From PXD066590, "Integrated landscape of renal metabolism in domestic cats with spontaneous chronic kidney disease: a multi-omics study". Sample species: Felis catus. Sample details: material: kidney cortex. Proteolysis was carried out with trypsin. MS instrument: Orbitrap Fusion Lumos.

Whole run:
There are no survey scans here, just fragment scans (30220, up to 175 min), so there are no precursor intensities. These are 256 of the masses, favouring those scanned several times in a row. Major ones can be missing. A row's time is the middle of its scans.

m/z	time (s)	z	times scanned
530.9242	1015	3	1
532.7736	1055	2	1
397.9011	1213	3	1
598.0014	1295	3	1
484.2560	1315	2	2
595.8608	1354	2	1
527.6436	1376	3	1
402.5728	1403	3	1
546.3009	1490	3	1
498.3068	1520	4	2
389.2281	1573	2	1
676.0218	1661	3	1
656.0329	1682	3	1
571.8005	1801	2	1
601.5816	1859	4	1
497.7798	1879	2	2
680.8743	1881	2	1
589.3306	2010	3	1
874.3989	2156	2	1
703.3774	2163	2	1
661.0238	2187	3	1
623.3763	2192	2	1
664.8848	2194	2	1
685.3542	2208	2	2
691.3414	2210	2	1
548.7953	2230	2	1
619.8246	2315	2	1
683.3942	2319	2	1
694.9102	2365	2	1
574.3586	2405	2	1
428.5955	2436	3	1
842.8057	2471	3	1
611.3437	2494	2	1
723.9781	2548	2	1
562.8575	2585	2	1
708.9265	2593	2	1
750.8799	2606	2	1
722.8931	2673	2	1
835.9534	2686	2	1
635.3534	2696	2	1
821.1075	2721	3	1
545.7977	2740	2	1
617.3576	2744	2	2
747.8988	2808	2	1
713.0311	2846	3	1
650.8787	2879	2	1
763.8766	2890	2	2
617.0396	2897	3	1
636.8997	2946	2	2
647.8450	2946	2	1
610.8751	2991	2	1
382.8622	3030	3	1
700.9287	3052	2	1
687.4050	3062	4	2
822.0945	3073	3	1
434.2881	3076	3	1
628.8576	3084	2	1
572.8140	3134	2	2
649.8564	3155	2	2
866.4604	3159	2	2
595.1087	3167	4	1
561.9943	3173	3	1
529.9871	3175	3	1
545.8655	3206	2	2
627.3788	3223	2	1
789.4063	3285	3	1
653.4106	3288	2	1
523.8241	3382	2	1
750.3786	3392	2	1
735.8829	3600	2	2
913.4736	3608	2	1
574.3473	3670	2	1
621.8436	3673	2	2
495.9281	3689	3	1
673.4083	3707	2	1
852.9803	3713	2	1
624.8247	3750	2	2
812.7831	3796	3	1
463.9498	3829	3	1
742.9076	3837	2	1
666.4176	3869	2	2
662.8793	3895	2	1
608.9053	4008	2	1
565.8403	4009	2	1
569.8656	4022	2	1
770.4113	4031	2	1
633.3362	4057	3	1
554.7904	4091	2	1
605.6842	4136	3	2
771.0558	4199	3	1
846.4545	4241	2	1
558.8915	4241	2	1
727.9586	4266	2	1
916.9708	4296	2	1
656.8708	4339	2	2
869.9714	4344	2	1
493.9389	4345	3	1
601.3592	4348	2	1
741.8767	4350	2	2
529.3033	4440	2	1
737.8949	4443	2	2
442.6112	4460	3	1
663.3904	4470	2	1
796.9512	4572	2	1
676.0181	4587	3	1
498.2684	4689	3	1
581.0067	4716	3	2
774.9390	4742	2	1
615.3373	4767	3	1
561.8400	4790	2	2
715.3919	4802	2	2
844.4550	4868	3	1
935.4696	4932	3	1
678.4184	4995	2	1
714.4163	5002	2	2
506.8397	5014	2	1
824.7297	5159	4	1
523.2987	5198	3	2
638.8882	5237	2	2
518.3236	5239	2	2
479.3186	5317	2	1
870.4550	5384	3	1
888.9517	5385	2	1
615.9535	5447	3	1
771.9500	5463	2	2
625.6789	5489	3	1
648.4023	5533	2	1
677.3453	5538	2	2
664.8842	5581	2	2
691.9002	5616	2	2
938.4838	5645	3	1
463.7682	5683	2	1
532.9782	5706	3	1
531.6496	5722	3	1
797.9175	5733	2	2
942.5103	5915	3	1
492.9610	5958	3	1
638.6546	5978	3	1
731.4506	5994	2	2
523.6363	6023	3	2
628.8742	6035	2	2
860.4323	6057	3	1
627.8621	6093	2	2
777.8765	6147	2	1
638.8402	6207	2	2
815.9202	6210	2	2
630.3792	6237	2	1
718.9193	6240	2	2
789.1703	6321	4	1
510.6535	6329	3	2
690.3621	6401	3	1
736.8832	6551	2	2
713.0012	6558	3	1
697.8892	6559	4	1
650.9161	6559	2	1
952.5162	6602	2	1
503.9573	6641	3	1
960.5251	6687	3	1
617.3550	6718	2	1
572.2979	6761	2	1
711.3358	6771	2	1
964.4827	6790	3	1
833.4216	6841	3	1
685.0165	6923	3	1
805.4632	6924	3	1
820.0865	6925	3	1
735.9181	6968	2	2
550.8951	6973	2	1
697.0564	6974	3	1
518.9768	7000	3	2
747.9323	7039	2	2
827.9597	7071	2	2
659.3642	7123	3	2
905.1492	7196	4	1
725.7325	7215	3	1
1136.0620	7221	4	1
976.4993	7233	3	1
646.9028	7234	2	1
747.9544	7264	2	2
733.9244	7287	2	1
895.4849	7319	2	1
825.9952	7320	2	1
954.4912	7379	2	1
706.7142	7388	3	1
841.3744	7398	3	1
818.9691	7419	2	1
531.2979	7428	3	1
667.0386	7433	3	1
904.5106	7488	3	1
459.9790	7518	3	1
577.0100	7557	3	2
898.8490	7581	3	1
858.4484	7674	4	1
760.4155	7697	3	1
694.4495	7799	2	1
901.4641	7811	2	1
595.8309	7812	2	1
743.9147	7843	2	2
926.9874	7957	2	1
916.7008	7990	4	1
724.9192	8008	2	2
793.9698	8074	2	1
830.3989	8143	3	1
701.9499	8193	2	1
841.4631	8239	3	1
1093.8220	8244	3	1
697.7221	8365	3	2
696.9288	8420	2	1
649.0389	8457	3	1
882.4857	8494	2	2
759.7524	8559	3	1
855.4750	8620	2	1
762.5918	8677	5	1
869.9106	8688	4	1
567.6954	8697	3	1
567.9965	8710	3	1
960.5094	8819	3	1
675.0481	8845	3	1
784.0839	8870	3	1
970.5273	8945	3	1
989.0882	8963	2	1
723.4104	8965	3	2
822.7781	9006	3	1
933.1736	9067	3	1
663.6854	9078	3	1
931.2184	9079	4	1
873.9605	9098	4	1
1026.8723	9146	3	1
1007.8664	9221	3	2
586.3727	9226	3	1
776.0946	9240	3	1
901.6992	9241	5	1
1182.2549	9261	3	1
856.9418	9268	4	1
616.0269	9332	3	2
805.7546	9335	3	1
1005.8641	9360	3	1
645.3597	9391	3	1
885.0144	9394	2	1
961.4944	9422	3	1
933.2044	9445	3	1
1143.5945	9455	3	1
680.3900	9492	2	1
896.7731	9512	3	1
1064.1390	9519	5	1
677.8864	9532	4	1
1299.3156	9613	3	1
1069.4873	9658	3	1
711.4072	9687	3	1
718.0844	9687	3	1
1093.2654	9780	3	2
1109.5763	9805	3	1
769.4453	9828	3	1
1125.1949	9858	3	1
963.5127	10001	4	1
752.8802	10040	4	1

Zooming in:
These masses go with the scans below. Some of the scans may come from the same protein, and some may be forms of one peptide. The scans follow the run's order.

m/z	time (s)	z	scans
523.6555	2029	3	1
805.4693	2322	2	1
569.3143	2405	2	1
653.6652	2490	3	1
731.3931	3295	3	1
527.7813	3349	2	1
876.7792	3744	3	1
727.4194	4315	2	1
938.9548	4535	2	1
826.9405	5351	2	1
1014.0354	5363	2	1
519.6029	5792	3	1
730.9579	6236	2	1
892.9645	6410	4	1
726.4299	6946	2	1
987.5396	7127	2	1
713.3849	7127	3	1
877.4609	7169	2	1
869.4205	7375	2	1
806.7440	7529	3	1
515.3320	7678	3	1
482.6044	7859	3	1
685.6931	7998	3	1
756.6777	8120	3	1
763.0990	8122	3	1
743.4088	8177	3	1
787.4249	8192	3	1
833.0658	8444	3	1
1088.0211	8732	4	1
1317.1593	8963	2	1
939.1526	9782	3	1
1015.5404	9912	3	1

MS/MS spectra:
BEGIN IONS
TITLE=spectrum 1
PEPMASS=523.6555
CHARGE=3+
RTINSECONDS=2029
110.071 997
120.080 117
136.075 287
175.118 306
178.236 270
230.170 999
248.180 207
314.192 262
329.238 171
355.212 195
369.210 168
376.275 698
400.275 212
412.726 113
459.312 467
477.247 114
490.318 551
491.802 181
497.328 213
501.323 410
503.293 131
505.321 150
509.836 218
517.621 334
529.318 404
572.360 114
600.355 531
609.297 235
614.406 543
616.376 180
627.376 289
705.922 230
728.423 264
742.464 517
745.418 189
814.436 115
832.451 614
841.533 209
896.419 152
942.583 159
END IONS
What each peak is: 230.170 is tag ion; 110.071 is Imm-H; 376.275 is y1; 490.318 is y2; 614.406 is b4; 742.464 is b5; 501.323 is b3; 627.376 is y3; 728.423 is y4; 314.192 is y3++; 400.275 is b2; 841.533 is b6; 329.238 is b1; 942.583 is b7
Peptide call: [TMT6plex]-VATLQVTHNK[TMT6plex] - 99%

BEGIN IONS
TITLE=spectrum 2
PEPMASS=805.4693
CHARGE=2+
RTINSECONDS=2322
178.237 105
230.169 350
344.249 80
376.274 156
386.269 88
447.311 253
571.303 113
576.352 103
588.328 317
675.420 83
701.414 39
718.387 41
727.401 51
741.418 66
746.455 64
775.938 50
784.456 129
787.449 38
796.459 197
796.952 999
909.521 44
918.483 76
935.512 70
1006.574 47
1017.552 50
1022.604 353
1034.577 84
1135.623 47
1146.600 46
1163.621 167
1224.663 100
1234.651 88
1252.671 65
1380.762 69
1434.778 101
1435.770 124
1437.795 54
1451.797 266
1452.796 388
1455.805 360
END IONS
What each peak is: 796.952 is p-NH3++; 1022.604 is y7; 230.169 is tag ion; 588.328 is b3; 447.311 is y2; 796.459 is p-H2O++; 1163.621 is b8; 376.274 is y1; 571.303 is b3-NH3; 576.352 is y3; 1224.663 is y9; 386.269 is b1; 1234.651 is b9; 1034.577 is b7; 675.420 is y4; 918.483 is b6-NH3; 935.512 is b6; 746.455 is y5; 1017.552 is b7-NH3; 1135.623 is a8; 1146.600 is b8-NH3; 909.521 is y6; 701.414 is b4
Peptide call: [TMT6plex]-RSDLYAVEAK[TMT6plex] - 99%

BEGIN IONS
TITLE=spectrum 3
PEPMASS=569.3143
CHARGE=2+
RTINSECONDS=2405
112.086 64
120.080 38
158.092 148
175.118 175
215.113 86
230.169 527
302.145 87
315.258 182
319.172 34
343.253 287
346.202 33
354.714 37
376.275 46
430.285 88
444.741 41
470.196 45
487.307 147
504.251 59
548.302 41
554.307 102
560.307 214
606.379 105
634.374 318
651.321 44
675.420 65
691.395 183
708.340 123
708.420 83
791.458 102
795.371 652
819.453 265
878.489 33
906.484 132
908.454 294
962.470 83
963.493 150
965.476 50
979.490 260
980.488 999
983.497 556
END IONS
What each peak is: 795.371 is y8; 230.169 is tag ion; 634.374 is b4; 343.253 is b1; 819.453 is b6; 560.307 is p-H2O++; 691.395 is b5; 315.258 is a1; 175.118 is y1; 158.092 is y1-NH3; 487.307 is b3; 906.484 is b7; 708.340 is y7; 606.379 is a4; 791.458 is a6; 430.285 is b2; 302.145 is y3-NH3; 215.113 is y2-NH3; 112.086 is Imm-R-NH3; 504.251 is y5; 651.321 is y6; 120.080 is Imm-F; 319.172 is y3; 878.489 is a7
Peptide call: [TMT6plex]-LSGFGQSGR - 99%

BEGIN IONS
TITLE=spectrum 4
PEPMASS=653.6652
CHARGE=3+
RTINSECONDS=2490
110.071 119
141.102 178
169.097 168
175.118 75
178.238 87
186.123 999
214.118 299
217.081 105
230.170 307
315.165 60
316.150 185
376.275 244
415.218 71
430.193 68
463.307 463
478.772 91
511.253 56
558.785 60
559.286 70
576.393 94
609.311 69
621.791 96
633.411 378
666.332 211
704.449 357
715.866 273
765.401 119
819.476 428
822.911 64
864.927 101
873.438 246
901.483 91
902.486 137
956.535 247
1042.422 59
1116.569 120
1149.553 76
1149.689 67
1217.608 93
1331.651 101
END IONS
What each peak is: 186.123 is a2; 463.307 is y2; 819.476 is y6; 633.411 is y4; 704.449 is y5; 230.170 is tag ion; 214.118 is b2; 715.866 is y11++; 956.535 is y7; 873.438 is y14++; 376.275 is y1; 666.332 is y10++; 316.150 is int. VTD; 1116.569 is y8; 765.401 is y12++; 110.071 is Imm-H; 217.081 is int. TD; 864.927 is y14-NH3++; 1331.651 is y10; 576.393 is y3; 1217.608 is y9; 478.772 is y7++; 415.218 is int. VTDV; 559.286 is y8++ 13C; 609.311 is y9++; 430.193 is b4; 822.911 is y13++; 315.165 is b3; 558.785 is y8++; 511.253 is b5-H2O
Peptide call: NVTDVVNTC[Carbamidomethyl]HDAGISK[TMT6plex] - 99%

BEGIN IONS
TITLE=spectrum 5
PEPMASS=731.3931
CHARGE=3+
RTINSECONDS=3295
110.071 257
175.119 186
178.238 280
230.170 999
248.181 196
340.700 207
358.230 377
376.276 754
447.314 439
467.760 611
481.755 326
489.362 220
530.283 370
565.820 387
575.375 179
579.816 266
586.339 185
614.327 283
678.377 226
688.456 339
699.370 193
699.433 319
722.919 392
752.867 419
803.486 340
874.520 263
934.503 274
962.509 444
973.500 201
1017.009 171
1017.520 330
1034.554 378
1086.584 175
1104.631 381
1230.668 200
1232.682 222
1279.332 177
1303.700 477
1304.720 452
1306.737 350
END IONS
What each peak is: 230.170 is tag ion; 376.276 is y1; 962.509 is b5; 447.314 is y2; 752.867 is b10++; 1034.554 is y7; 530.283 is b6++; 803.486 is y5; 688.456 is y4; 1017.520 is y7-NH3; 481.755 is b5++; 579.816 is b7++; 874.520 is y6; 110.071 is Imm-H; 678.377 is b3; 1230.668 is y9; 575.375 is y3
Peptide call: [TMT6plex]-RYEFHPVC[Carbamidomethyl]ADLQAK[TMT6plex] - 99%

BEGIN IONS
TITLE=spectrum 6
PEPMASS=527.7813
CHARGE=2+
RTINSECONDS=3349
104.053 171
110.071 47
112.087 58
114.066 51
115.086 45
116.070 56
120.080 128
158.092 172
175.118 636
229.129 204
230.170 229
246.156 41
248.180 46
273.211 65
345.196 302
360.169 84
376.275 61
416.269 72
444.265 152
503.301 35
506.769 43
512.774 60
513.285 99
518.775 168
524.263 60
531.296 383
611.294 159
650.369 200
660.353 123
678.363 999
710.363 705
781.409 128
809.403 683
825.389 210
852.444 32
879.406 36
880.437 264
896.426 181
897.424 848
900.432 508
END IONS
What each peak is: 678.363 is b4; 710.363 is y6; 809.403 is b5; 175.118 is y1; 531.296 is b3; 345.196 is b1; 880.437 is b6; 230.170 is tag ion; 229.129 is y2-NH3; 650.369 is a4; 158.092 is y1-NH3; 104.053 is Imm-M; 518.775 is p-H2O++; 611.294 is y5; 444.265 is b2; 781.409 is a5; 120.080 is Imm-F; 660.353 is b4-H2O; 513.285 is b3-H2O; 360.169 is y3-NH3; 416.269 is a2; 524.263 is y4; 112.087 is Imm-R-NH3; 246.156 is y2; 503.301 is a3; 852.444 is a6
Peptide call: [TMT6plex]-DVSFMAR - 99%

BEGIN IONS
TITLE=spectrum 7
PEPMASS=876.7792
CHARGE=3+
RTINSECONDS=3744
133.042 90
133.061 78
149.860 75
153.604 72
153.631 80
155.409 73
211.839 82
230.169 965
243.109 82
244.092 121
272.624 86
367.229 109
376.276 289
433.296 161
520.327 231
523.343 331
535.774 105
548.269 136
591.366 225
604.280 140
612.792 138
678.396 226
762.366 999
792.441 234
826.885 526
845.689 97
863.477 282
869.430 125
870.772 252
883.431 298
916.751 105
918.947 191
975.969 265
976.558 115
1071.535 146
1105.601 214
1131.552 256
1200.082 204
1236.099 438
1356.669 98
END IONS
What each peak is: 762.366 is b11++; 230.169 is tag ion; 826.885 is b12++; 883.431 is b13++; 376.276 is y1; 863.477 is y7; 975.969 is b15++; 1131.552 is y19++; 870.772 is p-H2O+++; 792.441 is y6; 520.327 is y3; 678.396 is y5; 591.366 is y4; 1105.601 is y9; 918.947 is b14++; 433.296 is y2; 604.280 is b8-NH3++; 612.792 is b8++; 548.269 is b7++; 976.558 is y8; 367.229 is b1
Peptide call: [TMT6plex]-HAEQERDELADEIANSASGK[TMT6plex] - 99%

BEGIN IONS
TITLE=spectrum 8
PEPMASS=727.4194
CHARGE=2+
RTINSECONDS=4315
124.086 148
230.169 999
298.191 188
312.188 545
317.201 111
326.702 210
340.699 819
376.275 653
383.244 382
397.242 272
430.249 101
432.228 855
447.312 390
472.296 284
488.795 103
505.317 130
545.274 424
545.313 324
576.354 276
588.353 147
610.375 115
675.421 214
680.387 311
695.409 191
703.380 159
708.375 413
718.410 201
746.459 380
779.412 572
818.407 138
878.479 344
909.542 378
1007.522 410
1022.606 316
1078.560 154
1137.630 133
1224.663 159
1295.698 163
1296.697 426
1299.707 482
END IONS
Against scan 2, this peptide measures about 156.10 Da lighter. Shared peaks include that scan's y1, y2, y3, y4, y5 and y7. Moved by the same mass: scan 2's b3 to 432.228 (b2 here), b4 to 545.313 (b3 here), b6 to 779.412 (b5 here), b7 to 878.479 (b6 here), b8 to 1007.522 (b7 here).
What each peak is: 230.169 is tag ion; 432.228 is b2; 376.275 is y1; 779.412 is b5; 708.375 is b4; 1007.522 is b7; 447.312 is y2; 746.459 is y5; 878.479 is b6; 545.313 is b3; 1022.606 is y7; 576.354 is y3; 675.421 is y4; 718.410 is p-H2O++; 1078.560 is b8; 1137.630 is y8; 317.201 is b1
Peptide call: [TMT6plex]-SDLYAVEAK[TMT6plex] - 99%

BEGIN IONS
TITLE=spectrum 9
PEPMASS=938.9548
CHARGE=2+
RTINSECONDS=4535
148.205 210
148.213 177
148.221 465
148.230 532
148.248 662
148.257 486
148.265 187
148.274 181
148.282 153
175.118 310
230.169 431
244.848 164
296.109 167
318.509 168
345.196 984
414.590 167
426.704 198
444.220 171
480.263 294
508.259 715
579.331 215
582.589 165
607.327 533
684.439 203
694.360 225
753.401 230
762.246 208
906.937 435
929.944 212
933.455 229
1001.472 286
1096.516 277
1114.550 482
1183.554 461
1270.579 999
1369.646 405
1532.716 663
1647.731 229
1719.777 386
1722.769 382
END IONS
What each peak is: 1270.579 is y11; 345.196 is b1; 508.259 is b2; 1532.716 is y13; 607.327 is b3; 1114.550 is b8; 1183.554 is y10; 230.169 is tag ion; 1369.646 is y12; 175.118 is y1; 480.263 is a2; 1001.472 is b7; 1096.516 is y9; 933.455 is y8; 694.360 is b4; 579.331 is a3; 929.944 is p-H2O++
Peptide call: [TMT6plex]-DYVSSYGIC[Carbamidomethyl]SVNQR - 99%

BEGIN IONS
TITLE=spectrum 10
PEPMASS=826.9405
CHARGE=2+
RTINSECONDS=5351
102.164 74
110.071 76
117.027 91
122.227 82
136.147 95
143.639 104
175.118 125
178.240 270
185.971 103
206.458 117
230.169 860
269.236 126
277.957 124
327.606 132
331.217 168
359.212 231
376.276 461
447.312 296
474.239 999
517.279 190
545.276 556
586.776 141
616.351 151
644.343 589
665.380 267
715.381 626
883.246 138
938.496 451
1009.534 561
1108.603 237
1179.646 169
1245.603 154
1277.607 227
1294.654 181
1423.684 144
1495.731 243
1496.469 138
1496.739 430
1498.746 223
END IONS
What each peak is: 474.239 is b2; 230.169 is tag ion; 715.381 is b5; 644.343 is b4; 1009.534 is y7; 545.276 is b3; 376.276 is y1; 938.496 is y6; 447.312 is y2; 665.380 is y4; 1108.603 is y8; 359.212 is b1; 1277.607 is b10; 517.279 is a3; 1179.646 is y9; 331.217 is a1; 616.351 is a4
Peptide call: [TMT6plex]-EDAVALC[Carbamidomethyl]SMAK[TMT6plex] - 99%

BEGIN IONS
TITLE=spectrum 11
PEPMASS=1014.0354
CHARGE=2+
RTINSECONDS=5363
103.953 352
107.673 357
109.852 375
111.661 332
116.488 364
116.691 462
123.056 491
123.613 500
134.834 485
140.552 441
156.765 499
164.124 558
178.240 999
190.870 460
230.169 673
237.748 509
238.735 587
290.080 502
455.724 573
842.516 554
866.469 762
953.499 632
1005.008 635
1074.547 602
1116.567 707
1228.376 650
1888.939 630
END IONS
What each peak is: 866.469 is y8; 1116.567 is y10; 230.169 is tag ion; 953.499 is y9; 1074.547 is b8
Peptide call: [TMT6plex]-LEEGGPVYSPPPEATVR - 60%

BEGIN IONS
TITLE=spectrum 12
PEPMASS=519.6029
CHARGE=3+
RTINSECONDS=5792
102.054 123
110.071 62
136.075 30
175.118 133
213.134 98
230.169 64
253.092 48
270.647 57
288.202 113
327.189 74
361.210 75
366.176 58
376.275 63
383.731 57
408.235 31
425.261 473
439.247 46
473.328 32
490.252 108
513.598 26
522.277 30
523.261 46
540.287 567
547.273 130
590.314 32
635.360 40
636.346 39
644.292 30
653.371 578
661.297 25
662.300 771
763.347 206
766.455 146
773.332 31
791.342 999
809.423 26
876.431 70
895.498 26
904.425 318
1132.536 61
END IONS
What each peak is: 791.342 is b5; 662.300 is b4; 653.371 is y5; 540.287 is y4; 425.261 is y3; 904.425 is b6; 763.347 is a5; 766.455 is y6; 175.118 is y1; 547.273 is b3; 102.054 is Imm-E; 288.202 is y2; 490.252 is b2; 213.134 is y3++; 361.210 is b1; 327.189 is y5++; 876.431 is a6; 230.169 is tag ion; 110.071 is Imm-H; 1132.536 is b8; 366.176 is int. LDH; 383.731 is y6++; 270.647 is y4++; 253.092 is int. DH; 523.261 is y4-NH3; 439.247 is y7-H2O++; 635.360 is y5-H2O; 636.346 is y5-NH3; 408.235 is y3-NH3; 773.332 is b5-H2O; 522.277 is y4-H2O; 644.292 is b4-H2O; 895.498 is y7; 513.598 is p-H2O+++
Peptide call: [TMT6plex]-MEGDELLDHLR - 99%

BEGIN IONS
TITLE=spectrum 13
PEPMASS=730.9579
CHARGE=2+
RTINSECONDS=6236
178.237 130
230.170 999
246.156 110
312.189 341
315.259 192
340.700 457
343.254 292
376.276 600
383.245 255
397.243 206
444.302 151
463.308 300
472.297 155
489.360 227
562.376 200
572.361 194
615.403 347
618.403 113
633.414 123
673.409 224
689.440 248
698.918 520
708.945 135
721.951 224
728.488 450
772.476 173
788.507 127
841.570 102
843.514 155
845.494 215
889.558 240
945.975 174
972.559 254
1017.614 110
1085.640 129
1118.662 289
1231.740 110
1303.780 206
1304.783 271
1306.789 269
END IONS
What each peak is: 230.170 is tag ion; 376.276 is y1; 343.254 is b1; 1118.662 is y8; 972.559 is b7; 689.440 is y4; 889.558 is y6; 489.360 is y2; 721.951 is p-H2O++; 673.409 is b4; 572.361 is b3; 315.259 is a1; 772.476 is b5; 843.514 is b6; 444.302 is b2; 1085.640 is b8; 788.507 is y5; 618.403 is y3; 1017.614 is y7
Peptide call: [TMT6plex]-LTQTVAELK[TMT6plex] - 99%

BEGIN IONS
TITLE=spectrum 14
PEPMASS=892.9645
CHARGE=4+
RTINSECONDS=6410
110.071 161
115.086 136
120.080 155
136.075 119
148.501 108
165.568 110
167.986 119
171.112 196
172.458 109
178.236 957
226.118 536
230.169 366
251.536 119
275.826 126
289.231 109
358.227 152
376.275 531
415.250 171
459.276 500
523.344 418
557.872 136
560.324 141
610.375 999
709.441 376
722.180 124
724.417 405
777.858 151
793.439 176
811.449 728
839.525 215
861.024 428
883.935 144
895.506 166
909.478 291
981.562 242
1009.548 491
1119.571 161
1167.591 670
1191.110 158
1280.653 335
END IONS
What each peak is: nothing assigned
Peptide call: not identified
Seems to contain ions of: [TMT6plex]-QTPPASPTPQPAEERPPSSPVYEDAVSFK[TMT6plex] (4+), giving 376.275 is y1; 459.276 is b2; 523.344 is y2; 610.375 is y3; 709.441 is y4; 724.417 is b5; 811.449 is b6; 895.506 is y6; 1009.548 is b8

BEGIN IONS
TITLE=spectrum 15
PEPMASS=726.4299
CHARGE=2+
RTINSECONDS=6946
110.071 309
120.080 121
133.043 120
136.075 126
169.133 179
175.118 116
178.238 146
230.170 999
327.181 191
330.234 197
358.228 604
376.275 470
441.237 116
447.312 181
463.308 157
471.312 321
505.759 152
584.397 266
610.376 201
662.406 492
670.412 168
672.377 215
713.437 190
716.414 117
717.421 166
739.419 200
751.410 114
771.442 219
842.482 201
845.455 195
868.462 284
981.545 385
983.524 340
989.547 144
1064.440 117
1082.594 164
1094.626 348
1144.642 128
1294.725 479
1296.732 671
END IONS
What each peak is: 230.170 is tag ion; 358.228 is b1; 376.275 is y1; 981.545 is y6; 1094.626 is y7; 471.312 is b2; 868.462 is y5; 584.397 is b3; 610.376 is y3; 842.482 is b5; 739.419 is y4; 330.234 is a1; 713.437 is b4; 717.421 is p-H2O++; 463.308 is y2; 989.547 is b6; 120.080 is Imm-F
Peptide call: [TMT6plex]-QILEEFSK[TMT6plex] - 99%

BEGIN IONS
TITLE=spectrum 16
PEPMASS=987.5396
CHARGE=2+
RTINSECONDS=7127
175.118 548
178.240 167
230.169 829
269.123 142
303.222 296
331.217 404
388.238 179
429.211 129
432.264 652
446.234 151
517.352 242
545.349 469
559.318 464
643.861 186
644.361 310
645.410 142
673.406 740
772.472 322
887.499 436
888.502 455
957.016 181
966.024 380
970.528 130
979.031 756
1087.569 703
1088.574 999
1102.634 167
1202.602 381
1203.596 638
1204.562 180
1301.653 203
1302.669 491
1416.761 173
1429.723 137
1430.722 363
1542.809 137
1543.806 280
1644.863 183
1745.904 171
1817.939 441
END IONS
What each peak is: 230.169 is tag ion; 673.406 is b4; 1087.569 is y10; 432.264 is b2; 175.118 is y1; 545.349 is b3; 559.318 is y5; 888.502 is b6 13C; 887.499 is b6; 331.217 is b1; 1202.602 is y11; 772.472 is b5; 303.222 is a1; 517.352 is a3; 1301.653 is y12; 446.234 is y4; 645.410 is a4; 1542.809 is y14; 1429.723 is y13; 970.528 is b7-H2O; 429.211 is y4-NH3
Peptide call: [TMT6plex]-TTLQVDTLNAELAAER - 99%

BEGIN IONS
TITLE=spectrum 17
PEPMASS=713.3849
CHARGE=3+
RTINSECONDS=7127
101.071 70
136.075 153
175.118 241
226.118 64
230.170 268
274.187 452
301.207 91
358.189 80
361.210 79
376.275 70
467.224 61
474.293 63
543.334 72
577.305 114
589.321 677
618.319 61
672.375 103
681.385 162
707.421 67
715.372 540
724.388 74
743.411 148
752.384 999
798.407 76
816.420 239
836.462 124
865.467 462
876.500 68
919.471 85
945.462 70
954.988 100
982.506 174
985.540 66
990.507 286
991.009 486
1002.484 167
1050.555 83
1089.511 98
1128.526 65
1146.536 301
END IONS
What each peak is: 230.170 is tag ion; 175.118 is y1; 982.506 is b13++; 136.075 is Imm-Y; 743.411 is b5; 836.462 is b11++; 577.305 is y7++; 672.375 is b4; 301.207 is b1; 919.471 is y13++; 798.407 is y11++; 543.334 is b3; 707.421 is b9++; 985.540 is b7; 467.224 is y3
Peptide call: [TMT6plex]-ALEEALEAK[TMT6plex]EEYER - 99%

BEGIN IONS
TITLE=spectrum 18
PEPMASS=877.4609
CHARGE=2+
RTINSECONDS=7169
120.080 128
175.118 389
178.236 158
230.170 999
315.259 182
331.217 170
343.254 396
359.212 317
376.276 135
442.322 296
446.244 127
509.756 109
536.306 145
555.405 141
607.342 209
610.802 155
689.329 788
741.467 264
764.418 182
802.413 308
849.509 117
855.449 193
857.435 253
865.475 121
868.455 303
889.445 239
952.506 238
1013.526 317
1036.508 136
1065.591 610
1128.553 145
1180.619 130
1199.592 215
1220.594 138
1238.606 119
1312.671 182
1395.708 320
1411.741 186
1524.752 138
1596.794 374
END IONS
What each peak is: 230.170 is tag ion; 689.329 is b4; 1065.591 is y9; 175.118 is y1; 1395.708 is y12; 359.212 is b1; 802.413 is b5; 868.455 is p-H2O++; 889.445 is b6; 952.506 is y8; 331.217 is a1; 1220.594 is b9-H2O; 1036.508 is b7; 1180.619 is y10; 120.080 is Imm-F; 446.244 is b2; 865.475 is y7; 1238.606 is b9
Peptide call: [TMT6plex]-ESQDISFTTLVER - 99%

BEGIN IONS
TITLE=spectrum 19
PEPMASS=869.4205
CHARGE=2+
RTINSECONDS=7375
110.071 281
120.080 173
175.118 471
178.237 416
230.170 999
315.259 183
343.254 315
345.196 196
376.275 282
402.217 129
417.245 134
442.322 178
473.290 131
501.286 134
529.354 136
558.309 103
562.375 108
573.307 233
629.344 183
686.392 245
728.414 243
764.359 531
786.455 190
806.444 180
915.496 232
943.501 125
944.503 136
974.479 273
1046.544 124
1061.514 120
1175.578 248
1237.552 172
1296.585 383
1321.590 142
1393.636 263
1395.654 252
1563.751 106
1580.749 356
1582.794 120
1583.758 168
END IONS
What each peak is: 230.170 is tag ion; 764.359 is y6; 175.118 is y1; 974.479 is b8; 1393.636 is y13; 728.414 is b6; 345.196 is b1; 629.344 is b5; 1237.552 is y11; 1321.590 is b11; 417.245 is y3; 501.286 is b3; 473.290 is a3; 402.217 is b2; 1061.514 is b9; 558.309 is b4
Peptide call: [TMT6plex]-DGVGAVMDSMELER - 99%

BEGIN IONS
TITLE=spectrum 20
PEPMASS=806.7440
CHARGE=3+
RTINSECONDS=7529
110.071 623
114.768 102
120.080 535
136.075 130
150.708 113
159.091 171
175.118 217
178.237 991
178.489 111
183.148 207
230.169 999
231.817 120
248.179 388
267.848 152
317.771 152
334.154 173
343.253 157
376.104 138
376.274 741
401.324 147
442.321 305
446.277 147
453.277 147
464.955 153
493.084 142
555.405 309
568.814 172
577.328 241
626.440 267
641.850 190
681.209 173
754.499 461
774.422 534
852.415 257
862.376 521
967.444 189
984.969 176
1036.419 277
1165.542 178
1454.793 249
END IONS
What each peak is: 230.169 is tag ion; 110.071 is Imm-H; 120.080 is Imm-F; 754.499 is b5; 555.405 is b3; 442.321 is b2; 1036.419 is y8; 626.440 is b4; 577.328 is b8++; 175.118 is y1; 641.850 is b9++; 568.814 is b8-NH3++; 159.091 is Imm-W
Peptide call: [TMT6plex]-VLIAQHFDEVWNSEAC[Carbamidomethyl]NR as its M+1 isotope - 90%

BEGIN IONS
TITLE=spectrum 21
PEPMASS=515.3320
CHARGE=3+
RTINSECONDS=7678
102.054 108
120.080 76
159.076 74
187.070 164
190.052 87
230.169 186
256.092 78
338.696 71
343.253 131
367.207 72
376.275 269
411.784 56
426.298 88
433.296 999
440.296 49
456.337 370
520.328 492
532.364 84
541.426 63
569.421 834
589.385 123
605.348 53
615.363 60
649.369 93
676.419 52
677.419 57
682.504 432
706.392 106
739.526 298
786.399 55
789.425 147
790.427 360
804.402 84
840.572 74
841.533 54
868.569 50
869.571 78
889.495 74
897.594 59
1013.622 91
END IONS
What each peak is: 433.296 is y2; 569.421 is b3; 682.504 is b4; 456.337 is b2; 739.526 is b5; 376.275 is y1; 230.169 is tag ion; 187.070 is int. GE; 343.253 is b1; 589.385 is y4; 102.054 is Imm-E; 532.364 is y3; 840.572 is a6; 159.076 is int. GE-CO; 541.426 is a3; 676.419 is y5; 868.569 is b6
Peptide call: [TMT6plex]-ILIIGESGVGK[TMT6plex] - 99%

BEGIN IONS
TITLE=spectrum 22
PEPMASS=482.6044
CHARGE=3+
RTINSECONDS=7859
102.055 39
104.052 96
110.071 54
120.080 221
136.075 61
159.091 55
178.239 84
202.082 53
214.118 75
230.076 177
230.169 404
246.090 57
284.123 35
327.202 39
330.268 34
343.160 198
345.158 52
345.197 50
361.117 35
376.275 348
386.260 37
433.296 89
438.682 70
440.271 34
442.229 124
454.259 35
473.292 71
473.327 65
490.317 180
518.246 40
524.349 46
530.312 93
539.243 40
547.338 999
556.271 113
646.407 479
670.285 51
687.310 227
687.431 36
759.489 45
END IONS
What each peak is: 547.338 is y3; 646.407 is y4; 230.169 is tag ion; 376.275 is y1; 687.310 is b6; 343.160 is b3; 490.317 is y2; 230.076 is b2; 442.229 is b4; 556.271 is b5; 104.052 is Imm-M; 530.312 is y3-NH3; 214.118 is int. VN; 473.292 is y2-NH3; 246.090 is int. NM; 202.082 is a2; 345.158 is int. VNM; 670.285 is b6-NH3; 759.489 is y5; 539.243 is b5-NH3; 327.202 is int. IVN
Peptide call: NDIVNMLVGNK[TMT6plex] - 99%

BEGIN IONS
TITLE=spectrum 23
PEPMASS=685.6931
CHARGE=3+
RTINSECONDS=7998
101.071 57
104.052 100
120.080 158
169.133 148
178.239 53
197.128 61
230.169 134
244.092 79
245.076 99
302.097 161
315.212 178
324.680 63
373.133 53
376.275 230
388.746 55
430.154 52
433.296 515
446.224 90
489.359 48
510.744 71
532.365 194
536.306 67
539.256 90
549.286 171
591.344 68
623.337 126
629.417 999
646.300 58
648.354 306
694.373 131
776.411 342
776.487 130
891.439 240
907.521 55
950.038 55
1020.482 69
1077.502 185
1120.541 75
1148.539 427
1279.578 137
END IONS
What each peak is: 629.417 is y4; 433.296 is y2; 1148.539 is b9; 776.411 is b5; 648.354 is b4; 891.439 is b6; 376.275 is y1; 532.365 is y3; 1077.502 is b8; 315.212 is y4++; 549.286 is b3; 302.097 is int. DEG; 120.080 is Imm-F; 169.133 is int. PV-CO; 1279.578 is b10; 230.169 is tag ion; 776.487 is y5; 104.052 is Imm-M; 245.076 is int. DE; 244.092 is int. QD; 1120.541 is a9; 1020.482 is b7; 197.128 is int. PV; 101.071 is Imm-Q; 388.746 is y5++; 907.521 is y6; 373.133 is int. QDE; 430.154 is int. QDEG
Peptide call: [TMT6plex]-DGFVQDEGAMFPVGK[TMT6plex] - 99%

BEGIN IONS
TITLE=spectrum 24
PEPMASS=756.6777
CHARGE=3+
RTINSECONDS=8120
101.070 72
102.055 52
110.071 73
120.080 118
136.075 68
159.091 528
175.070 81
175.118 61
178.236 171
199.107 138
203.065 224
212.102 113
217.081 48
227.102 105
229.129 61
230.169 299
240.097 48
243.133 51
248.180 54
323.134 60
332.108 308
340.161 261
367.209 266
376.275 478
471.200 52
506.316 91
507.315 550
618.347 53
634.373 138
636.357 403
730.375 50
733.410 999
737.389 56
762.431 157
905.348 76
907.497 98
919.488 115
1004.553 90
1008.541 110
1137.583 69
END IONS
What each peak is: 733.410 is y4; 507.315 is y2; 159.091 is Imm-W; 376.275 is y1; 636.357 is y3; 332.108 is b3; 230.169 is tag ion; 367.209 is y4++; 340.161 is int. PNQ; 203.065 is b2; 199.107 is int. PE-CO; 919.488 is y5; 212.102 is int. PN; 227.102 is int. PE; 175.070 is a2; 101.070 is Imm-Q; 618.347 is y3-H2O; 471.200 is int. PNQM; 102.055 is Imm-E; 243.133 is int. EL; 217.081 is int. TD
Peptide call: SDELPNQMSMTDWPEMK[TMT6plex] - 90%

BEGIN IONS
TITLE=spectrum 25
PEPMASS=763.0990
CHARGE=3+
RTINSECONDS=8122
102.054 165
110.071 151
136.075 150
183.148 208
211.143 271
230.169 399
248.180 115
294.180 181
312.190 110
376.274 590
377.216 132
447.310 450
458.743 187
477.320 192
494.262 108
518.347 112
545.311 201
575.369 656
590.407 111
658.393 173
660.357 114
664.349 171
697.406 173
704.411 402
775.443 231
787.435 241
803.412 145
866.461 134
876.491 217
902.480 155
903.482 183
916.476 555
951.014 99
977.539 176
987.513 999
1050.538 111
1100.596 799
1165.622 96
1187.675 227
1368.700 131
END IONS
What each peak is: 987.513 is b7; 1100.596 is b8; 575.369 is y4; 376.274 is y1; 916.476 is b6; 447.310 is y2; 704.411 is y5; 230.169 is tag ion; 211.143 is int. LP; 787.435 is b5; 775.443 is y6; 1187.675 is y10; 876.491 is y7; 183.148 is int. LP-CO; 545.311 is b3; 294.180 is int. PLT-H2O; 977.539 is y8; 658.393 is b4; 102.054 is Imm-E; 518.347 is y3; 312.190 is int. PLT
Peptide call: [TMT6plex]-SVELEEALPLTTAEGAAK[TMT6plex] - 99%

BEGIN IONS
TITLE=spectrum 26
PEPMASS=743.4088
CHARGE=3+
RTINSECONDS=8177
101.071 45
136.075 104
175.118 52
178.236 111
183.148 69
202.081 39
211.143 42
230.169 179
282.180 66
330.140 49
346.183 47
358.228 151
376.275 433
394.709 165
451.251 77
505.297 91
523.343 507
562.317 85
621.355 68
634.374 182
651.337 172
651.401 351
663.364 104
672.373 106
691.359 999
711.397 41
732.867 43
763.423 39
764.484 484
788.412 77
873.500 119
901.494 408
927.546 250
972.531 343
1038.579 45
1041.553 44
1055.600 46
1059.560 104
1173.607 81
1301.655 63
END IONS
What each peak is: 691.359 is b4; 523.343 is y2; 764.484 is y4; 376.275 is y1; 901.494 is b6; 651.401 is y3; 972.531 is b7; 927.546 is y5; 634.374 is y3-NH3; 230.169 is tag ion; 358.228 is b1; 873.500 is a6; 1059.560 is b8; 136.075 is Imm-Y; 663.364 is a4; 505.297 is b2; 562.317 is b3; 1173.607 is b9; 788.412 is b5; 183.148 is int. PL-CO; 282.180 is int. PLA; 1301.655 is b10; 330.140 is int. SNQ; 1055.600 is y6; 1038.579 is y6-NH3; 101.071 is Imm-Q; 1041.553 is b8-H2O; 211.143 is int. PL; 202.081 is int. SN
Peptide call: [TMT6plex]-QFGEPLASNQYLQFK[TMT6plex] - 99%

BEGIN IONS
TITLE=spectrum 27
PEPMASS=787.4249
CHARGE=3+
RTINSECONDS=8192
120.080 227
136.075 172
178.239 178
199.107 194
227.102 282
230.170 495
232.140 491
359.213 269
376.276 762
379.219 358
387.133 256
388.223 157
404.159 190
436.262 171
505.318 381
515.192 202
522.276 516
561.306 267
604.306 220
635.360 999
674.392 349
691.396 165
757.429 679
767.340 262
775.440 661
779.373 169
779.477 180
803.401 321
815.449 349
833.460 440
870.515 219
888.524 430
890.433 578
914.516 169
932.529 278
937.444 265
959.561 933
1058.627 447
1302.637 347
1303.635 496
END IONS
What each peak is: 959.561 is b7; 376.276 is y1; 757.429 is b5-H2O; 775.440 is b5; 1303.635 is y8 13C; 230.170 is tag ion; 1058.627 is b8; 888.524 is b6; 505.318 is y2; 674.392 is b4; 1302.637 is y8; 227.102 is int. PE; 359.213 is b1; 561.306 is b3; 387.133 is int. PEC[Carbamidomethyl]; 870.515 is b6-H2O; 515.192 is int. PEC[Carbamidomethyl]Q; 199.107 is int. PE-CO; 691.396 is y3
Peptide call: [TMT6plex]-ETTLTLAVPEC[Carbamidomethyl]QPWEK[TMT6plex] - 99%

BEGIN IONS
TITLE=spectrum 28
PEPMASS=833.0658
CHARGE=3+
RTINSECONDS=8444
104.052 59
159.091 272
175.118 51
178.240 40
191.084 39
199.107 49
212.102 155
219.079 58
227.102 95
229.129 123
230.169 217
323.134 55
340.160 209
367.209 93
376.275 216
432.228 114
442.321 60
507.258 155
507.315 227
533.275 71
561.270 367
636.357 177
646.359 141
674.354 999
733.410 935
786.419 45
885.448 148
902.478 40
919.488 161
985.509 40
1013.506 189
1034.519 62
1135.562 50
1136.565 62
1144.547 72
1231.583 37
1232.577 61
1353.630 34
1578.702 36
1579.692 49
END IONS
Relative to scan 24, this peptide measures about 229.16 Da heavier. Recurring here: scan 24's y1, y2, y3, y4, y4++ and y5. Shifted by that mass: that scan's b2 to 432.228, b3 to 561.270.
What each peak is: 674.354 is b4; 733.410 is y4; 561.270 is b3; 159.091 is Imm-W; 507.315 is y2; 230.169 is tag ion; 376.275 is y1; 340.160 is int. PNQ; 1013.506 is b7; 636.357 is y3; 919.488 is y5; 212.102 is int. PN; 885.448 is b6; 646.359 is a4; 432.228 is b2; 227.102 is int. PE; 367.209 is y4++; 1144.547 is b8; 533.275 is a3; 1136.565 is y7 13C; 1034.519 is y6; 104.052 is Imm-M; 219.079 is int. MS; 1135.562 is y7; 1579.692 is b12 13C; 199.107 is int. PE-CO; 985.509 is a7; 191.084 is int. MS-CO; 1231.583 is b9; 1578.702 is b12; 1353.630 is y9
Peptide call: [TMT6plex]-SDELPNQMSMTDWPEMK[TMT6plex] - 99%

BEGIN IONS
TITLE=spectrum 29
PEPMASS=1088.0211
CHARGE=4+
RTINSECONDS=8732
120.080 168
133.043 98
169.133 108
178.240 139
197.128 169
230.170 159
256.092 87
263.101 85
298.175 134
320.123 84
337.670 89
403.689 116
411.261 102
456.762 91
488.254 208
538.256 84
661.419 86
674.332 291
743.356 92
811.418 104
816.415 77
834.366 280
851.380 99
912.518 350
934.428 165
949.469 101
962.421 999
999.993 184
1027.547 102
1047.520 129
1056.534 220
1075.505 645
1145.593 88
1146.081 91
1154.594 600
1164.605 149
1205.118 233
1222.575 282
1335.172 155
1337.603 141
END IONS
What each peak is: 962.421 is b5; 1075.505 is b6; 1154.594 is y17++; 912.518 is y5; 674.332 is b3; 1222.575 is b7; 834.366 is b4; 1205.118 is y18++; 1056.534 is y15++; 488.254 is b2; 999.993 is y14++; 197.128 is int. PV; 120.080 is Imm-F; 934.428 is a5; 230.170 is tag ion; 1164.605 is y7; 1337.603 is b8; 298.175 is int. VTP; 1047.520 is y15-H2O++; 169.133 is int. PV-CO; 811.418 is y11++; 1027.547 is y6; 411.261 is int. TPVL; 949.469 is y13++; 133.043 is Imm-C(cam); 1146.081 is y17-NH3++; 456.762 is y5++; 1145.593 is y17-H2O++; 661.419 is y3; 263.101 is int. FD; 320.123 is int. FDG
Peptide call: [TMT6plex]-EEWC[Carbamidomethyl]QIFDGTDAC[Carbamidomethyl]VTPVLTFEEVTQHDHNK[TMT6plex]ER - 99%

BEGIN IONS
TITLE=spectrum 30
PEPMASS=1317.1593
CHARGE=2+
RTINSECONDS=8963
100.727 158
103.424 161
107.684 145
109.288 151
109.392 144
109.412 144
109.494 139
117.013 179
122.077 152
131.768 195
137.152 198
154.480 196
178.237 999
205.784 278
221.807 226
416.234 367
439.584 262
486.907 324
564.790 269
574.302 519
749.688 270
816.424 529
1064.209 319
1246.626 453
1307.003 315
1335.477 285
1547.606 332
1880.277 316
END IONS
What each peak is: 816.424 is b6; 574.302 is b4; 1246.626 is y10; 416.234 is b2
Peptide call: [TMT6plex]-DAASLESQLQDTQELLQEETR - 60%

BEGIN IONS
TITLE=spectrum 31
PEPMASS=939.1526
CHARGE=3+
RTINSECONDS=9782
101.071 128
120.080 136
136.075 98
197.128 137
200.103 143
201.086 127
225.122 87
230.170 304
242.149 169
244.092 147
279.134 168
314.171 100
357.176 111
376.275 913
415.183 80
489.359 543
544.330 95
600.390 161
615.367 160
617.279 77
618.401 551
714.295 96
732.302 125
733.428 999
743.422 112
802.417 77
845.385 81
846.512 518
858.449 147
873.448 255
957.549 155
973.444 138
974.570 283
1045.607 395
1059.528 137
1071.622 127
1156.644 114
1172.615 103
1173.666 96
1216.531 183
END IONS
What each peak is: 733.428 is y4; 376.275 is y1; 618.401 is y3; 489.359 is y2; 846.512 is y5; 1045.607 is y7; 230.170 is tag ion; 974.570 is y6; 1216.531 is b11; 242.149 is int. LQ; 600.390 is y3-H2O; 957.549 is y6-NH3; 244.092 is int. QD; 200.103 is int. QA; 973.444 is b9; 101.071 is Imm-Q; 201.086 is int. AE; 732.302 is b7; 1156.644 is y8-NH3; 357.176 is int. DLQ; 314.171 is int. IAE; 714.295 is b7-H2O; 1173.666 is y8; 845.385 is b8; 415.183 is b4; 617.279 is b6
Peptide call: LDGETTDLQDQIAELQAQIDELK[TMT6plex] - 99%

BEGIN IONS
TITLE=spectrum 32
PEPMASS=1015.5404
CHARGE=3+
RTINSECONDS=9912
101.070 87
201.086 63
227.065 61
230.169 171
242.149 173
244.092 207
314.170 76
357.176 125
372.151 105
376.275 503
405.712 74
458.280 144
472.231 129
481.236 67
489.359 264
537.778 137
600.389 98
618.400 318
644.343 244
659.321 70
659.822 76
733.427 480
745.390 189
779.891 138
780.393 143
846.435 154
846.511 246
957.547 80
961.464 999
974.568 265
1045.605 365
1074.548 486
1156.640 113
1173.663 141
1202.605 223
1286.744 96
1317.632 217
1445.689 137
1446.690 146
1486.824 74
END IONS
Against scan 31, the neutral mass is about 229.16 Da heavier. Shared peaks include that scan's y1, y2, y3, y4, y5, y6, y7 and y8. Shifted by that mass: scan 31's b4 to 644.343, b6 to 846.435, b7 to 961.464, b8 to 1074.548, b9 to 1202.605.
What each peak is: 961.464 is b7; 376.275 is y1; 1074.548 is b8; 733.427 is y4; 1045.605 is y7; 618.400 is y3; 974.568 is y6; 489.359 is y2; 846.511 is y5; 644.343 is b4; 1202.605 is b9; 1317.632 is b10; 244.092 is int. QD; 745.390 is b5; 242.149 is int. LQ; 230.169 is tag ion; 846.435 is b6; 1446.690 is b11 13C; 458.280 is b2; 1173.663 is y8; 1445.689 is b11; 357.176 is int. DLQ; 1156.640 is y8-NH3; 372.151 is int. QDQ; 600.389 is y3-H2O; 1286.744 is y9; 101.070 is Imm-Q; 957.547 is y6-NH3; 314.170 is int. IAE; 1486.824 is y11; 201.086 is int. AE
Peptide call: [TMT6plex]-LDGETTDLQDQIAELQAQIDELK[TMT6plex] - 99%

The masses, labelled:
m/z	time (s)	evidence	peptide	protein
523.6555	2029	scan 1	[TMT6plex]-VATLQVTHNK[TMT6plex]	OPTN
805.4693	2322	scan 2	[TMT6plex]-RSDLYAVEAK[TMT6plex]	NIT2
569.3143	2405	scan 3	[TMT6plex]-LSGFGQSGR	SLC45A2
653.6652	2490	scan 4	NVTDVVNTC[Carbamidomethyl]HDAGISK[TMT6plex]	RTCB
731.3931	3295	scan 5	[TMT6plex]-RYEFHPVC[Carbamidomethyl]ADLQAK[TMT6plex]	CHCHD3
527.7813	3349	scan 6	[TMT6plex]-DVSFMAR	SLC45A2
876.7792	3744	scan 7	[TMT6plex]-HAEQERDELADEIANSASGK[TMT6plex]	MYH10
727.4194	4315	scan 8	[TMT6plex]-SDLYAVEAK[TMT6plex]	NIT2
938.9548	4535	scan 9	[TMT6plex]-DYVSSYGIC[Carbamidomethyl]SVNQR	MOGAT3
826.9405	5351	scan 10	[TMT6plex]-EDAVALC[Carbamidomethyl]SMAK[TMT6plex]	ACAD8
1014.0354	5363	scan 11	[TMT6plex]-LEEGGPVYSPPPEATVR (uncertain)	LETM1, if the peptide is right
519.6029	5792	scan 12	[TMT6plex]-MEGDELLDHLR	MMP23B
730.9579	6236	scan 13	[TMT6plex]-LTQTVAELK[TMT6plex]	ISG15
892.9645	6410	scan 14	no label	-
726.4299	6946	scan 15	[TMT6plex]-QILEEFSK[TMT6plex]	SYNCRIP
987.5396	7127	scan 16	[TMT6plex]-TTLQVDTLNAELAAER	MYH10
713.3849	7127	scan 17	[TMT6plex]-ALEEALEAK[TMT6plex]EEYER	MYH10
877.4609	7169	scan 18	[TMT6plex]-ESQDISFTTLVER	GFPT1
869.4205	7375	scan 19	[TMT6plex]-DGVGAVMDSMELER	GFM1
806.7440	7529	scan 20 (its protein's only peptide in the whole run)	[TMT6plex]-VLIAQHFDEVWNSEAC[Carbamidomethyl]NR as its M+1 isotope	RECQL (rests on one peptide)
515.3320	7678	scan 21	[TMT6plex]-ILIIGESGVGK[TMT6plex]	RAB18
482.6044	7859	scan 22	NDIVNMLVGNK[TMT6plex]	RAB18
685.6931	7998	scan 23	[TMT6plex]-DGFVQDEGAMFPVGK[TMT6plex]	Complement component C7 (A0ABI7YWA4)
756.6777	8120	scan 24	SDELPNQMSMTDWPEMK[TMT6plex]	SLC45A2
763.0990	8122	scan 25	[TMT6plex]-SVELEEALPLTTAEGAAK[TMT6plex]	H1-10
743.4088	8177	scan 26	[TMT6plex]-QFGEPLASNQYLQFK[TMT6plex]	ACAD8
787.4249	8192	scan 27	[TMT6plex]-ETTLTLAVPEC[Carbamidomethyl]QPWEK[TMT6plex]	Complement component C7 (A0ABI7YWA4)
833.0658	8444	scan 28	[TMT6plex]-SDELPNQMSMTDWPEMK[TMT6plex]	SLC45A2
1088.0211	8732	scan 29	[TMT6plex]-EEWC[Carbamidomethyl]QIFDGTDAC[Carbamidomethyl]VTPVLTFEEVTQHDHNK[TMT6plex]ER	SLC45A2
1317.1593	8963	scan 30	[TMT6plex]-DAASLESQLQDTQELLQEETR (uncertain)	MYH10, if the peptide is right
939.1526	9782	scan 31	LDGETTDLQDQIAELQAQIDELK[TMT6plex]	MYH10
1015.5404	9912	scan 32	[TMT6plex]-LDGETTDLQDQIAELQAQIDELK[TMT6plex]	MYH10

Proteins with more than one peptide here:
- Scans 2 and 8: 2 peptides of Omega-amidase NIT2 (NIT2, A0ABI7X8I0). These scans cover residues 263-272 of its 274 residues.
- Scans 3, 6, 24, 28 and 29: 4 peptides of Alpha-methylacyl-CoA racemase (SLC45A2, A0ABI7Y157). These scans cover residues 42-48, 107-115, 252-268 and 281-312 of its 362 residues.
- Scans 7, 16, 17, 31 and 32: 4 peptides of Myosin heavy chain 10 (MYH10, A0ABI7YZ31). These scans cover residues 1100-1122, 1531-1544, 1745-1764 and 1802-1817 of its 2016 residues. Scan 30 may belong here too.
- Scans 10 and 26: 2 peptides of Acyl-CoA dehydrogenase family member 8 (ACAD8, A0ABI7XAX1). These scans cover residues 304-318 and 345-355 of its 415 residues.
- Scans 21 and 22: 2 peptides of Ras-related protein Rab-18 (RAB18, A0ABI7XQJ9). These scans cover residues 11-21 and 113-123 of its 241 residues.
- Scans 23 and 27: 2 peptides of Complement component C7 (C7, A0ABI7YWA4). These scans cover residues 629-643 and 742-757 of its 893 residues.